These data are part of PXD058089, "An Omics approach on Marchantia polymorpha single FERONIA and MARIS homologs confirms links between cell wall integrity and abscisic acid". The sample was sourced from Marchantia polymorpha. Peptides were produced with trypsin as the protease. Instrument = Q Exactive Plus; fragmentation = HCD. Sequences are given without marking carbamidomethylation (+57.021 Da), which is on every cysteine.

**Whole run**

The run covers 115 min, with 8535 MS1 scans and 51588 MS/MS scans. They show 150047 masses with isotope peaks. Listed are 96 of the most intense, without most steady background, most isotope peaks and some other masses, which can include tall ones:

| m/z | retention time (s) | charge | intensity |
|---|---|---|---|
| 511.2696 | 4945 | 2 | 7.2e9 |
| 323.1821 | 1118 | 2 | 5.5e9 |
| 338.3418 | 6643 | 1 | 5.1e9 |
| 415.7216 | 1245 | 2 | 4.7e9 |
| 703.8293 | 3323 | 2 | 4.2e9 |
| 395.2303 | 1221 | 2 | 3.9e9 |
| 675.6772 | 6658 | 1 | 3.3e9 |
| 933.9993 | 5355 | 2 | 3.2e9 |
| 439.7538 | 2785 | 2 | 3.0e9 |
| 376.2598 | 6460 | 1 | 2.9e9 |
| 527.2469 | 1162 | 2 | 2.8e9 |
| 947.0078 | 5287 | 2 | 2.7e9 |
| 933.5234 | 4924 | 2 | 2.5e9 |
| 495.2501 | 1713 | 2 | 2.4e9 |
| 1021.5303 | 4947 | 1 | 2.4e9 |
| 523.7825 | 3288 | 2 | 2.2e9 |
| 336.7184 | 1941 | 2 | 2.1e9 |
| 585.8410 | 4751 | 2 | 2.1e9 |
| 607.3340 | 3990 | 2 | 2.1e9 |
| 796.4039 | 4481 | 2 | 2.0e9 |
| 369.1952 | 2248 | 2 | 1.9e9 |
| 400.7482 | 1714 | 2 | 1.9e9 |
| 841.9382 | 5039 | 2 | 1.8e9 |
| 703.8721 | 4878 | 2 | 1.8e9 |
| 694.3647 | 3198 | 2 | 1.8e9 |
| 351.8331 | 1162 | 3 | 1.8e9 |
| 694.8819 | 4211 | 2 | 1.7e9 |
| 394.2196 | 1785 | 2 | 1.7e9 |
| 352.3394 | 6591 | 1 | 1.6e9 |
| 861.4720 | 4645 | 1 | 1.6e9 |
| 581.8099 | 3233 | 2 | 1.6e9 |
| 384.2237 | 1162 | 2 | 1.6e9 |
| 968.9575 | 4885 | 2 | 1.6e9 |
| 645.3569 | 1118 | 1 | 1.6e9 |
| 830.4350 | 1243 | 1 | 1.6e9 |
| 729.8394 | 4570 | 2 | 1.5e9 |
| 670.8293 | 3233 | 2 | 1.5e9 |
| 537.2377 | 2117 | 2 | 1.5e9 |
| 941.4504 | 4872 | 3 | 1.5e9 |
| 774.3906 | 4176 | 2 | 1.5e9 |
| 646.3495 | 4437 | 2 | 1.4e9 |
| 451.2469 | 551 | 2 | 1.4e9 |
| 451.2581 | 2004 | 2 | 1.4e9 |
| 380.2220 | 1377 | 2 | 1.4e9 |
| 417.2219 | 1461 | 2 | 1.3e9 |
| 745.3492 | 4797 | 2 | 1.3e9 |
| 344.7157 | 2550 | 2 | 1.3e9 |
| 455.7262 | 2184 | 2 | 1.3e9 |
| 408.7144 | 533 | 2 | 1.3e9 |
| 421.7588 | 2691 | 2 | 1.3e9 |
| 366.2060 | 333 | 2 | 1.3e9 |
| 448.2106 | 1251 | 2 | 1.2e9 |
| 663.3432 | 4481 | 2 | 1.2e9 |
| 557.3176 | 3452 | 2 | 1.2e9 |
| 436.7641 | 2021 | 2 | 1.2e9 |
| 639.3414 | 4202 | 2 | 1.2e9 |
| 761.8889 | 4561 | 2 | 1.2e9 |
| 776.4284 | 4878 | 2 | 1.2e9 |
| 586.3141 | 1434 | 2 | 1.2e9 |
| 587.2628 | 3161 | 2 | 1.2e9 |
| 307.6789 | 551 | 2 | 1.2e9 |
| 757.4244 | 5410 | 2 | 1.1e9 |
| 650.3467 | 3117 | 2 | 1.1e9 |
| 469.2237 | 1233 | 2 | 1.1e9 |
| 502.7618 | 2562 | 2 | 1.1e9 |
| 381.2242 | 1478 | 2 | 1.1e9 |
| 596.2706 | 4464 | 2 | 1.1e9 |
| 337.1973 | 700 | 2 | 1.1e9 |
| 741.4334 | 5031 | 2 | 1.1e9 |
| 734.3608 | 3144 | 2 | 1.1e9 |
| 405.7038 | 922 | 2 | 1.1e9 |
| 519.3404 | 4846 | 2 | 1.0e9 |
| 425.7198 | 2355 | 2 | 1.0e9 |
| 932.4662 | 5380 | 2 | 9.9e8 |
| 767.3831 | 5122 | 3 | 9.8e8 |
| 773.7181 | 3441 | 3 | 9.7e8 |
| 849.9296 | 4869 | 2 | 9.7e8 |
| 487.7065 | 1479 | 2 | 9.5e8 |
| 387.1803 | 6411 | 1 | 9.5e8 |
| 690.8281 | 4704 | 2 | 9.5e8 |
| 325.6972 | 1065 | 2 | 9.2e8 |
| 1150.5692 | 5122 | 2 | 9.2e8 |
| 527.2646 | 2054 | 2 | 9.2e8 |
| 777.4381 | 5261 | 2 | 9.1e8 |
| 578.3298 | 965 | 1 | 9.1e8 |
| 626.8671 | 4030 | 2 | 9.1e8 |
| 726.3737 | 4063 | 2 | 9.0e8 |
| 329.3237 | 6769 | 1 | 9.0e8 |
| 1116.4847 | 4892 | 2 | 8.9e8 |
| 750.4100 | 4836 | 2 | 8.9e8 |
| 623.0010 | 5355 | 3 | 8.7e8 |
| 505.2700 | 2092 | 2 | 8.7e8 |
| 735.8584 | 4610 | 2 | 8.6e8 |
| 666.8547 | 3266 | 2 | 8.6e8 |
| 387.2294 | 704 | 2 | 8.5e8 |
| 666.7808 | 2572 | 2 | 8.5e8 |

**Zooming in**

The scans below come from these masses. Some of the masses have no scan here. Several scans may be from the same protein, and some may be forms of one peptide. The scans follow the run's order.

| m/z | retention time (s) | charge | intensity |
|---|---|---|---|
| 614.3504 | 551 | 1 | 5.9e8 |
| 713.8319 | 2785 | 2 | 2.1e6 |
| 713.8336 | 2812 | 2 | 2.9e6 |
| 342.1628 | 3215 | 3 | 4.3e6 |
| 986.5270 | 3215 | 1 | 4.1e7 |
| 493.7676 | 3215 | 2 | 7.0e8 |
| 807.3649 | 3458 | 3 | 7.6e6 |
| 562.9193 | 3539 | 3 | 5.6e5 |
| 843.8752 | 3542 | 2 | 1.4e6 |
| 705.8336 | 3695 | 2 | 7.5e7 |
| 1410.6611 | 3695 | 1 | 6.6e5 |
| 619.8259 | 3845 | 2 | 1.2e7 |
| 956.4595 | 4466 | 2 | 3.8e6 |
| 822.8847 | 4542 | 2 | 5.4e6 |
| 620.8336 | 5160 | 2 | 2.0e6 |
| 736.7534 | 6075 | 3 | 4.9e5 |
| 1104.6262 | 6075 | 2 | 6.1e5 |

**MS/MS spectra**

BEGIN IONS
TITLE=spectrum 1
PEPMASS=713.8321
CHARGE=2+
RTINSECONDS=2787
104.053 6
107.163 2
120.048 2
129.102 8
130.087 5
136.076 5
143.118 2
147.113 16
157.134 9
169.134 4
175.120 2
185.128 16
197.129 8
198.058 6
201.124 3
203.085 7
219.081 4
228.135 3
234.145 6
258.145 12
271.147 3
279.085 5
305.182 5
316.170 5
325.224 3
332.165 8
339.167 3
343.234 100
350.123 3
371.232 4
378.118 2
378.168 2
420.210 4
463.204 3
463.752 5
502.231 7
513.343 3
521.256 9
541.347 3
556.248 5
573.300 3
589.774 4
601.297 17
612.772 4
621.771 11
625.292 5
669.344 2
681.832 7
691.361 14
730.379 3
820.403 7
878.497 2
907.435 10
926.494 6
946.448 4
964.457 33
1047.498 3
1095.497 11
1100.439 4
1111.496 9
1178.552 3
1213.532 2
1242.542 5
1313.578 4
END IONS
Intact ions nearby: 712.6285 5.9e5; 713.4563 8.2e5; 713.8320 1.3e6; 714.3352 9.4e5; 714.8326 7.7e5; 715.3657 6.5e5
Annotated peaks: 147.11 is y1, 234.15 is y2, 305.18 is y3, 420.21 is y4, 521.26 is y5, 691.36 is y7, 820.40 is y8, 907.44 is y9, 964.46 is y10, 1111.50 is y11, 556.25 is y11 2+, 1242.54 is y12, 621.77 is y12 2+, 1313.58 is y13, 185.13 is b2, 316.17 is b3, 463.20 is b4, 129.10 is y1-H2O, 130.09 is y1-NH3, 946.45 is y10-H2O, 1047.50 is y11-CH4SO, 589.77 is y12-CH4SO 2+, 157.13 is a2, 681.83 is precursor-CH4SO 2+, 350.12 is int(AMM(+15.99)), 104.05 is imm M
Call: IAMM(+15.99)GSEGLTDASK [85%]; else IAM(+15.99)MGSEGLTDASK [10%]
The site of the modification is ambiguous.
Source protein: Glycine cleavage system P protein (AXG93_1062s1130, A0A176W5Y8)

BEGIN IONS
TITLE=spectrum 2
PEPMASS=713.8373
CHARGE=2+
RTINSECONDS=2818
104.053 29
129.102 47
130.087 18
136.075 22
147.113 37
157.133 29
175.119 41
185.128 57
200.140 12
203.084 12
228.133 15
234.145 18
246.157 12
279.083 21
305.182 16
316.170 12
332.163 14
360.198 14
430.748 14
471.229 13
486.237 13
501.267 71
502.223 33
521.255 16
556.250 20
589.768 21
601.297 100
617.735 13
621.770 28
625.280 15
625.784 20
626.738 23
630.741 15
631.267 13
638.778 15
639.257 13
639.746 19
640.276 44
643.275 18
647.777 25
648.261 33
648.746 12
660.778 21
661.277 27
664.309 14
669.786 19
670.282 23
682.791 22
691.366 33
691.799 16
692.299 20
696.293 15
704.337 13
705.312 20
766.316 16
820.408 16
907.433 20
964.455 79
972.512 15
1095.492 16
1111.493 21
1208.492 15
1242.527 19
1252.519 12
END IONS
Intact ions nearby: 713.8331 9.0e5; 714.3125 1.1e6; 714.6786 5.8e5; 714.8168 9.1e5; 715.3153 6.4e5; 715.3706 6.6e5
Same precursor as scan 1. Recurring here: that scan's y7, y8, y9, y10, y11, y11 2+, y12 and y12 2+.
Annotated peaks: 147.11 is y1, 234.15 is y2, 305.18 is y3, 521.26 is y5, 691.37 is y7, 820.41 is y8, 907.43 is y9, 964.46 is y10, 1111.49 is y11, 556.25 is y11 2+, 1242.53 is y12, 621.77 is y12 2+, 185.13 is b2, 316.17 is b3, 129.10 is y1-H2O, 130.09 is y1-NH3, 589.77 is y12-CH4SO 2+, 502.22 is b5-H2O, 157.13 is a2, 705.31 is precursor-NH3 2+, 104.05 is imm M
Call: IAMM(+15.99)GSEGLTDASK [80%]; else IAM(+15.99)MGSEGLTDASK [10%]
The site of the modification is ambiguous.
Source protein: Glycine cleavage system P protein (AXG93_1062s1130, A0A176W5Y8)

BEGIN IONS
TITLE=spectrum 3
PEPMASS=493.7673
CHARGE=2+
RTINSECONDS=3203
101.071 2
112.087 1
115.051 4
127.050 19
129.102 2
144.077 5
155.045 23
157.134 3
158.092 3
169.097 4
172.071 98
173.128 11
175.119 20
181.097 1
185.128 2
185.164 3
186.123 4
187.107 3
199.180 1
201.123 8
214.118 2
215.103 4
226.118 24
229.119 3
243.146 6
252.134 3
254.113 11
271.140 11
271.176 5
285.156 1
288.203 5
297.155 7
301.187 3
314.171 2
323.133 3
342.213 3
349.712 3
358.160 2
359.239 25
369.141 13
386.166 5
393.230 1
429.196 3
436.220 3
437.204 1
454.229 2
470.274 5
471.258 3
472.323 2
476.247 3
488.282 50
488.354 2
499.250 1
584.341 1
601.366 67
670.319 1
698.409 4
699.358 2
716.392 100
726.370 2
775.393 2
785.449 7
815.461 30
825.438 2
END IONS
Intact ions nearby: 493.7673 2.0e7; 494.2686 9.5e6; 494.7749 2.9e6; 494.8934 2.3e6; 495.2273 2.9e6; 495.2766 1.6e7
Annotated peaks: 175.12 is y1, 288.20 is y2, 359.24 is y3, 488.28 is y4, 601.37 is y5, 301.19 is y5 2+, 716.39 is y6, 815.46 is y7, 172.07 is b2, 271.14 is b3, 386.17 is b4, 499.25 is b5, 158.09 is y1-NH3, 271.18 is y2-NH3, 342.21 is y3-NH3, 470.27 is y4-H2O, 471.26 is y4-NH3, 584.34 is y5-NH3, 155.05 is b2-NH3, 254.11 is b3-NH3, 369.14 is b4-NH3, 144.08 is a2, 243.15 is a3, 157.13 is int(AL-CO), 185.13 is int(AL), 186.12 is int(NV-CO), 187.11 is int(VD-CO), 201.12 is int(DI-CO), 214.12 is int(NV), 215.10 is int(VD), 229.12 is int(DI), 314.17 is int(IEA), 358.16 is int(DIE), 429.20 is int(DIEA), 112.09 is imm R-NH3
Call: GNVDIEALR [99%]
Source protein: Glycine cleavage system P protein (AXG93_1062s1130, A0A176W5Y8)

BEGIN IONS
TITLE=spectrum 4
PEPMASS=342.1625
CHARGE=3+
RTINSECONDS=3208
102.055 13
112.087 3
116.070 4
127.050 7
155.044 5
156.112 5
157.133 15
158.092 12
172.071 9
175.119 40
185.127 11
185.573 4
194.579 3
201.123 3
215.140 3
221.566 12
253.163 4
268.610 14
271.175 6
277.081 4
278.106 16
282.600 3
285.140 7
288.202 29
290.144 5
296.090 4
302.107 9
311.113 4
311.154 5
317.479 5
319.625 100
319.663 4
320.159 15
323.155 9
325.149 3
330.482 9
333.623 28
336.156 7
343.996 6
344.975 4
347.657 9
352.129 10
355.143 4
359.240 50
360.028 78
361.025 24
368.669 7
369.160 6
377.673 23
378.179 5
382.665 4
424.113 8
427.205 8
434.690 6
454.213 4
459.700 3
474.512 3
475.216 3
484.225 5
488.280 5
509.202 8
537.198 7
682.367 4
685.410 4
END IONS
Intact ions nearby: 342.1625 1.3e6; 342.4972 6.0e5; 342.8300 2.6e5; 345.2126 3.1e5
Relative to scan 3, the neutral mass is about 37.95 Da heavier. The peaks in common include scan 3's b2, y1, y2, y3 and y4. Moved by the same mass: scan 3's b4 to 424.11, b5 to 537.20.
Annotated peaks: 175.12 is y1, 288.20 is y2, 359.24 is y3, 488.28 is y4, 377.67 is y6 2+, 427.21 is y7 2+, 285.14 is y7 3+, 484.23 is y8 2+, 323.16 is y8 3+, 172.07 is b2, 424.11 is b4, 537.20 is b5, 158.09 is y1-NH3, 271.18 is y2-NH3, 368.67 is y6-H2O 2+, 369.16 is y6-NH3 2+, 155.04 is b2-NH3, 509.20 is a5, 336.16 is precursor-H2O 3+, 102.06 is imm E, 112.09 is imm R-NH3
Call: GNVDIEALR with a calcium ion in place of two protons (+37.947 Da); the site is not settled [90%]
Source protein: Glycine cleavage system P protein (AXG93_1062s1130, A0A176W5Y8)

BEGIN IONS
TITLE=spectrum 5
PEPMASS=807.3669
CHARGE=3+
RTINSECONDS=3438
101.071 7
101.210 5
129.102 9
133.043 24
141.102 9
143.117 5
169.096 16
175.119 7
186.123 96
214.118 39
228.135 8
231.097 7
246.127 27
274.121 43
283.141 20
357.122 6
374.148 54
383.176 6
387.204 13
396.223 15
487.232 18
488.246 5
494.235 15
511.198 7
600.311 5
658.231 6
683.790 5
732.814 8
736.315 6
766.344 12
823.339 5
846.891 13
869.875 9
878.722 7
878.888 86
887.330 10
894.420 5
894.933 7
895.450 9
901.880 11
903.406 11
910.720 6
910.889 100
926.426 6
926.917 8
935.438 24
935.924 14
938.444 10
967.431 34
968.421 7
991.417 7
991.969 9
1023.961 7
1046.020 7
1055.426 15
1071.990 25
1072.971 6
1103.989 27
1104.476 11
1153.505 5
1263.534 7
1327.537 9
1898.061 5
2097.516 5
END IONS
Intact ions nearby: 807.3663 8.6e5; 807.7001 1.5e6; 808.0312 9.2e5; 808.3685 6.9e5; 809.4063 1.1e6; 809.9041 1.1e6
Annotated peaks: 511.20 is y4, 658.23 is y5, 887.33 is y8, 1055.43 is y10, 1327.54 is y13, 732.81 is y14 2+, 910.89 is y18 2+, 967.43 is y19 2+, 1023.96 is y20 2+, 1103.99 is y21 2+, 1153.51 is y22 2+, 214.12 is b2, 374.15 is b3, 487.23 is b4, 600.31 is b5, 129.10 is y1-H2O, 823.34 is y8-CH4SO, 1263.53 is y13-CH4SO, 878.89 is y18-CH4SO 2+, 901.88 is y18-H2O 2+, 991.97 is y20-CH4SO 2+, 1071.99 is y21-CH4SO 2+, 357.12 is b3-NH3, 186.12 is a2, 141.10 is int(PA-CO), 169.10 is int(PA), 246.13 is int(CI-CO), 274.12 is int(CI), 283.14 is int(NPA), 387.20 is int(CII), 494.24 is int(PTSAH), 133.04 is imm C(cam)
Call: NVCIIPTSAHGTNPASAAM(+15.99)CGM(+15.99)K [99%]
Source protein: Glycine cleavage system P protein (AXG93_1062s1130, A0A176W5Y8)

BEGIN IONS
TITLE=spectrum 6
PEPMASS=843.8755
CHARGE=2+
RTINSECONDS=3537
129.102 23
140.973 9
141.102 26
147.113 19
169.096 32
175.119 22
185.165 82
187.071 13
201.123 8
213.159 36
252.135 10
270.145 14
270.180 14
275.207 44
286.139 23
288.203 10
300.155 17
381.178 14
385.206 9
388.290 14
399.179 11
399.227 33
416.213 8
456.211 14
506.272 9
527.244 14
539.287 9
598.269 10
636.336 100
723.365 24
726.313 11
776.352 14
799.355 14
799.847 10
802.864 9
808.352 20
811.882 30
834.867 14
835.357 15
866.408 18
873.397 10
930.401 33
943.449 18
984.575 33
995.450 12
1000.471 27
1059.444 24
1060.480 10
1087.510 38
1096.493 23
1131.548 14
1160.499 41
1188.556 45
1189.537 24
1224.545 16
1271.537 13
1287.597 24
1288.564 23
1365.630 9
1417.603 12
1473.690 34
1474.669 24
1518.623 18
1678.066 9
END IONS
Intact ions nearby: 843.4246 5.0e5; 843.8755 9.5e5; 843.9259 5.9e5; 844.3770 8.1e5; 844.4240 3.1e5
Annotated peaks: 175.12 is y1, 598.27 is y4, 726.31 is y5, 873.40 is y6, 930.40 is y7, 1059.44 is y8, 1160.50 is y9, 1288.56 is y10, 1417.60 is y11, 808.35 is y13 2+, 169.10 is b2, 270.15 is b3, 527.24 is b5, 866.41 is y7-CH4SO, 995.45 is y8-CH4SO, 1271.54 is y10-NH3, 776.35 is y13-CH4SO 2+, 799.36 is y13-H2O 2+, 799.85 is y13-NH3 2+, 252.14 is b3-H2O, 381.18 is b4-H2O, 141.10 is a2, 834.87 is precursor-H2O 2+, 835.36 is precursor-NH3 2+
Call: APTEQTEGFQEM(+15.99)FR [99%]
Source protein: Glycine cleavage system P protein (AXG93_1062s1130, A0A176W5Y8)

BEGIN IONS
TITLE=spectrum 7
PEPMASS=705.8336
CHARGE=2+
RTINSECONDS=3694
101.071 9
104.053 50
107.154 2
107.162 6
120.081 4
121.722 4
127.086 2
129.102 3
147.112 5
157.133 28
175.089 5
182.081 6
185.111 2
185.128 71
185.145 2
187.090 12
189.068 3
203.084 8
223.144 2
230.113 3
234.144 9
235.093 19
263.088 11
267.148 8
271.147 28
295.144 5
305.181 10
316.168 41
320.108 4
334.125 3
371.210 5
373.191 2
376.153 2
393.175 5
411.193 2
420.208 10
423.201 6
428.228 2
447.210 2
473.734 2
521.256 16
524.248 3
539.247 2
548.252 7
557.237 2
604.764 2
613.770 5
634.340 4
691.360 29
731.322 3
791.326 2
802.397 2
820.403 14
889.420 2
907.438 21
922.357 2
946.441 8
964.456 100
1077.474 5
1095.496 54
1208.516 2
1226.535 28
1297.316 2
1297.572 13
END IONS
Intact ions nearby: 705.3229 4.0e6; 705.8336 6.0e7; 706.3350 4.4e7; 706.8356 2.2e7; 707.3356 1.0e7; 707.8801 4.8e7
Against scan 1, this peptide measures about 16.00 Da lighter. Recurring here: scan 1's y2, y3, y4, y5, y7, y8, y9 and y10. Shifted by that mass, divided by the ion's charge: scan 1's b4 to 447.21, y11 to 1095.50, y11 2+ to 548.25, y12 to 1226.54, y12 2+ to 613.77.
Annotated peaks: 147.11 is y1, 234.14 is y2, 305.18 is y3, 420.21 is y4, 521.26 is y5, 634.34 is y6, 691.36 is y7, 820.40 is y8, 907.44 is y9, 964.46 is y10, 1095.50 is y11, 548.25 is y11 2+, 1226.54 is y12, 613.77 is y12 2+, 1297.57 is y13, 185.13 is b2, 316.17 is b3, 447.21 is b4, 129.10 is y1-H2O, 802.40 is y8-H2O, 889.42 is y9-H2O, 946.44 is y10-H2O, 539.25 is y11-H2O 2+, 1208.52 is y12-H2O, 604.76 is y12-H2O 2+, 157.13 is a2, 175.09 is int(AM-CO), 189.07 is int(MG), 203.08 is int(AM), 235.09 is int(MM-CO), 263.09 is int(MM), 320.11 is int(MMG), 334.13 is int(AMM), 104.05 is imm M
Call: IAMMGSEGLTDASK [99%]
Source protein: Glycine cleavage system P protein (AXG93_1062s1130, A0A176W5Y8)

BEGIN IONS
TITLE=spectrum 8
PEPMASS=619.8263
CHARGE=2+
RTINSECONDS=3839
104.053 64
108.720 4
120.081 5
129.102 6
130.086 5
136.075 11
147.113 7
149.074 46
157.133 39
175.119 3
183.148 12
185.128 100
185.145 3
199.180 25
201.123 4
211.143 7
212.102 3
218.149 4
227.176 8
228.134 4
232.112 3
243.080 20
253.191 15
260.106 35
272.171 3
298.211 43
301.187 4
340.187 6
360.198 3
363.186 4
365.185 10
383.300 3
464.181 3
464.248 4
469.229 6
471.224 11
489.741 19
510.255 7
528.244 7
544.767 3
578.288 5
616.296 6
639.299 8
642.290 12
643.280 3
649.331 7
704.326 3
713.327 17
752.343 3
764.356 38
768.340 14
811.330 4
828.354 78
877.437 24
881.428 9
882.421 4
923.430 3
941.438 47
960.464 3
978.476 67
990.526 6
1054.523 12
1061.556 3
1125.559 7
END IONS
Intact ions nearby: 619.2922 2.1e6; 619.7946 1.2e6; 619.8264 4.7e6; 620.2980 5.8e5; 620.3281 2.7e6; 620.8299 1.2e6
Annotated peaks: 147.11 is y1, 218.15 is y2, 365.19 is y3, 528.24 is y4, 642.29 is y5, 713.33 is y6, 828.35 is y7, 941.44 is y8, 471.22 is y8 2+, 1054.52 is y9, 1125.56 is y10, 185.13 is b2, 298.21 is b3, 129.10 is y1-H2O, 130.09 is y1-NH3, 201.12 is y2-NH3, 301.19 is y3-CH4SO, 464.25 is y4-CH4SO, 578.29 is y5-CH4SO, 649.33 is y6-CH4SO, 764.36 is y7-CH4SO, 811.33 is y7-NH3, 877.44 is y8-CH4SO, 990.53 is y9-CH4SO, 1061.56 is y10-CH4SO, 157.13 is a2, 199.18 is int(IL-CO), 227.18 is int(IL), 104.05 is imm M, 136.08 is imm Y
Call: IAILN(+0.98)ANYM(+15.99)AK [99%]
Source protein: Glycine cleavage system P protein (AXG93_1062s1130, A0A176W5Y8)

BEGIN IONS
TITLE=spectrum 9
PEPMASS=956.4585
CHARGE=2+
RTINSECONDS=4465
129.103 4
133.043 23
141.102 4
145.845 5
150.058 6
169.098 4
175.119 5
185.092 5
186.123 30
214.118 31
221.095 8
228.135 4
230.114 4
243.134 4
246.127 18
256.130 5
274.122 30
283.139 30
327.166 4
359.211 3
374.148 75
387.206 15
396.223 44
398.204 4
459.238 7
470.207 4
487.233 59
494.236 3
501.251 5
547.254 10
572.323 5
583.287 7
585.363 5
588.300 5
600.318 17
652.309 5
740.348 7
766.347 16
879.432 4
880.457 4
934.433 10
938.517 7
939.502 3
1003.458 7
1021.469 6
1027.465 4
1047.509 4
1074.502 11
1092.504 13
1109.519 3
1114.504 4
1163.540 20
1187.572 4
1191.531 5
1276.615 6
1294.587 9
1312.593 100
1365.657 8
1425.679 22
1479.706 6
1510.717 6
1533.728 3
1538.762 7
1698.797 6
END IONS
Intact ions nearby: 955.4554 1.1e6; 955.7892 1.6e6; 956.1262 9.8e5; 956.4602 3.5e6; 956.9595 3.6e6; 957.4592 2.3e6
Relative to scan 5, this peptide measures about 508.18 Da lighter. Recurring here: scan 5's b2, b3, b4 and b5. Shifted by that mass: scan 5's y5 to 150.06 (y1 here), y10 to 547.25 (y6 here).
Annotated peaks: 150.06 is y1, 221.10 is y2, 547.25 is y6, 1027.47 is y11, 1312.59 is y14, 1425.68 is y15, 1538.76 is y16, 1698.80 is y17, 214.12 is b2, 374.15 is b3, 487.23 is b4, 600.32 is b5, 1365.66 is b13, 274.12 is y3-H2O, 1294.59 is y14-H2O, 470.21 is b4-NH3, 583.29 is b5-NH3, 186.12 is a2, 459.24 is a4, 572.32 is a5, 141.10 is int(PA-CO), 169.10 is int(PA), 230.11 is int(ASA), 256.13 is int(PAS), 283.14 is int(NPA), 327.17 is int(PASA), 387.21 is int(CII), 398.20 is int(PASAA), 494.24 is int(PTSAH), 133.04 is imm C(cam)
Call: NVCIIPTSAHGTNPASAAM [99%]
Source protein: Glycine cleavage system P protein (AXG93_1062s1130, A0A176W5Y8)

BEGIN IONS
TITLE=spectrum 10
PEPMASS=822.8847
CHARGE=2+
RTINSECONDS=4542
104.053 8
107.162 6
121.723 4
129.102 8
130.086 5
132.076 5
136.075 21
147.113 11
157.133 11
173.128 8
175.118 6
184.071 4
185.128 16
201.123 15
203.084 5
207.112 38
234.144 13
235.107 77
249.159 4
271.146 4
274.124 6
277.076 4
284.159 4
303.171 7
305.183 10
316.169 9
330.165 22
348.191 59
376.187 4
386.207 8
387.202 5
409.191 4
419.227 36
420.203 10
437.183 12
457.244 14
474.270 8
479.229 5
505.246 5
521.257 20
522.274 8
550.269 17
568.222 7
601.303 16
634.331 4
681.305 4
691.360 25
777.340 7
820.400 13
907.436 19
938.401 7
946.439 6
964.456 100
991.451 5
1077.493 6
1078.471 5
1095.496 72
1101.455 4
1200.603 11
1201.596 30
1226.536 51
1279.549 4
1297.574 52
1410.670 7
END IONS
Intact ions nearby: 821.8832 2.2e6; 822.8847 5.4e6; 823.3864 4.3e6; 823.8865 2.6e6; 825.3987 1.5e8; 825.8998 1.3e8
Against scan 7, the neutral mass is about 234.10 Da heavier. The peaks in common include that scan's y5, y7, y8, y9, y10, y11, y12 and y13. Shifted by that mass: scan 7's b2 to 419.23 (b4 here), b3 to 550.27 (b5 here), b4 to 681.31 (b6 here).
Annotated peaks: 147.11 is y1, 234.14 is y2, 305.18 is y3, 521.26 is y5, 691.36 is y7, 820.40 is y8, 907.44 is y9, 964.46 is y10, 1095.50 is y11, 1226.54 is y12, 1297.57 is y13, 1410.67 is y14, 235.11 is b2, 348.19 is b3, 419.23 is b4, 550.27 is b5, 681.31 is b6, 129.10 is y1-H2O, 130.09 is y1-NH3, 946.44 is y10-H2O, 1077.49 is y11-H2O, 1078.47 is y11-NH3, 207.11 is a2, 522.27 is a5, 157.13 is int(IA-CO), 185.13 is int(IA), 203.08 is int(AM), 316.17 is int(IAM), 330.17 is int(LTD), 479.23 is int(YIAM), 104.05 is imm M, 136.08 is imm Y
Call: AYIAMMGSEGLTDASK [99%]
Source protein: Glycine cleavage system P protein (AXG93_1062s1130, A0A176W5Y8)

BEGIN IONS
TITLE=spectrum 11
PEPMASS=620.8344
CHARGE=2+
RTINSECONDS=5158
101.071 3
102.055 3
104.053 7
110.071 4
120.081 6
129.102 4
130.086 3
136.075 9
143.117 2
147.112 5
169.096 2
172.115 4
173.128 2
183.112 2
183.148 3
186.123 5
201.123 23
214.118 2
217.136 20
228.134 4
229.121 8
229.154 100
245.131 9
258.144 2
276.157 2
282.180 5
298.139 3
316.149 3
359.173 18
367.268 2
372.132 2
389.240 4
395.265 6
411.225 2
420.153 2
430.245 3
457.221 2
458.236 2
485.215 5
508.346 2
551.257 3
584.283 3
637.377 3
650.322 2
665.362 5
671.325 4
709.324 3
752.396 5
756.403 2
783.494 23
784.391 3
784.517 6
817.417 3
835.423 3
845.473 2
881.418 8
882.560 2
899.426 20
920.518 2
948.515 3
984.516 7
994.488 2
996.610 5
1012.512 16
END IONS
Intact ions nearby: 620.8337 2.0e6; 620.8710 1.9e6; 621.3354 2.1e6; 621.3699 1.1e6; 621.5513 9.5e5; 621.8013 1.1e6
Annotated peaks: 229.15 is y2, 229.12 is b2, 316.15 is b3, 665.36 is b6, 752.40 is b7, 899.43 is b8, 1012.51 is b9, 298.14 is b3-H2O, 411.23 is b4-H2O, 881.42 is b8-H2O, 948.52 is b9-CH4SO, 994.49 is b9-H2O, 201.12 is a2, 984.52 is a9, 372.13 is int(HSM(+15.99)), 485.22 is int(HSM(+15.99)I), 104.05 is imm M, 110.07 is imm H
Call: DLSLVHSM(+15.99)IPL [99%]
Source protein: Glycine cleavage system P protein (AXG93_1062s1130, A0A176W5Y8)

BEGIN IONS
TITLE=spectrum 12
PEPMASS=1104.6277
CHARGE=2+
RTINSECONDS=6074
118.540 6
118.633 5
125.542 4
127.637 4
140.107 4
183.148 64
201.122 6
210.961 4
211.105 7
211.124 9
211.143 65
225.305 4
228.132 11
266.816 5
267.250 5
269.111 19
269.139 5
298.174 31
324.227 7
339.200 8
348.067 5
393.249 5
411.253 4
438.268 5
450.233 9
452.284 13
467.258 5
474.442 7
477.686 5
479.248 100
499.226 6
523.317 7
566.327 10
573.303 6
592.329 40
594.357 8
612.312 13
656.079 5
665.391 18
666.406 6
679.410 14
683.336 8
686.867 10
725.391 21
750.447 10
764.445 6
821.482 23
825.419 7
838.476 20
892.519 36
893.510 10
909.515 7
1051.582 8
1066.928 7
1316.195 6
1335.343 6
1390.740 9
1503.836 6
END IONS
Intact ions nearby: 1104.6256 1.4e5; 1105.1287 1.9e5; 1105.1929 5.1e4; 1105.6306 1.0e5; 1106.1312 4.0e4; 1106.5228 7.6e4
Annotated peaks: 269.11 is y2, 479.25 is y4, 592.33 is y5, 228.13 is b2, 438.27 is b4, 566.33 is b6, 679.41 is b7, 750.45 is b8, 821.48 is b9, 892.52 is b10, 1390.74 is b15, 211.11 is b2-NH3, 298.17 is int(PIS), 324.23 is int(ILP), 339.20 is int(QPL), 452.28 is int(PLGAI), 499.23 is int(PWGSA), 523.32 is int(PLGAIA), 612.31 is int(PWGSAL)
Call: VQPLGAIAAAPWGSALILPISY [99%]
Source protein: Glycine cleavage system P protein (AXG93_1062s1130, A0A176W5Y8)

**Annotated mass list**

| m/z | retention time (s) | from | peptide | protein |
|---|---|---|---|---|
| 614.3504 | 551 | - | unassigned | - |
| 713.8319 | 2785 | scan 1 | IAMM(+15.99)GSEGLTDASK (site uncertain) | Glycine cleavage system P protein (A0A176W5Y8) |
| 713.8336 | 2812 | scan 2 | IAMM(+15.99)GSEGLTDASK (site uncertain) | Glycine cleavage system P protein (A0A176W5Y8) |
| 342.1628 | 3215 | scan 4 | GNVDIEALR and a calcium ion in place of two protons (+37.947 Da), position not fixed by the fragments | Glycine cleavage system P protein (A0A176W5Y8) |
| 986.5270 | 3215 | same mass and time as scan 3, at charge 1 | GNVDIEALR | Glycine cleavage system P protein (A0A176W5Y8) |
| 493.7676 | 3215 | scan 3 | GNVDIEALR | Glycine cleavage system P protein (A0A176W5Y8) |
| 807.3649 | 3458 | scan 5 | NVCIIPTSAHGTNPASAAM(+15.99)CGM(+15.99)K | Glycine cleavage system P protein (A0A176W5Y8) |
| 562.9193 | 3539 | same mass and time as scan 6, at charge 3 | APTEQTEGFQEM(+15.99)FR | Glycine cleavage system P protein (A0A176W5Y8) |
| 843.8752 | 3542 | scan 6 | APTEQTEGFQEM(+15.99)FR | Glycine cleavage system P protein (A0A176W5Y8) |
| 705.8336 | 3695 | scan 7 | IAMMGSEGLTDASK | Glycine cleavage system P protein (A0A176W5Y8) |
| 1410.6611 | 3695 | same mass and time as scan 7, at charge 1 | IAMMGSEGLTDASK | Glycine cleavage system P protein (A0A176W5Y8) |
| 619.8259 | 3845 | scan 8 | IAILN(+0.98)ANYM(+15.99)AK | Glycine cleavage system P protein (A0A176W5Y8) |
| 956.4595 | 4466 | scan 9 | NVCIIPTSAHGTNPASAAM | Glycine cleavage system P protein (A0A176W5Y8) |
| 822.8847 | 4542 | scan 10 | AYIAMMGSEGLTDASK | Glycine cleavage system P protein (A0A176W5Y8) |
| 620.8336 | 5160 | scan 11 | DLSLVHSM(+15.99)IPL | Glycine cleavage system P protein (A0A176W5Y8) |
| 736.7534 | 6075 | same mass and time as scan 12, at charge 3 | VQPLGAIAAAPWGSALILPISY | Glycine cleavage system P protein (A0A176W5Y8) |
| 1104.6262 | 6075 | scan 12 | VQPLGAIAAAPWGSALILPISY | Glycine cleavage system P protein (A0A176W5Y8) |

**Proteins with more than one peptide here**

- Scans 1, 2, 3, 4, 5, 6, 7, 8, 9, 10, 11 and 12: 9 peptides of Glycine cleavage system P protein (AXG93_1062s1130, A0A176W5Y8). These scans cover residues 571-581, 609-622, 668-690, 700-708 and 823-871 of its 1043 residues.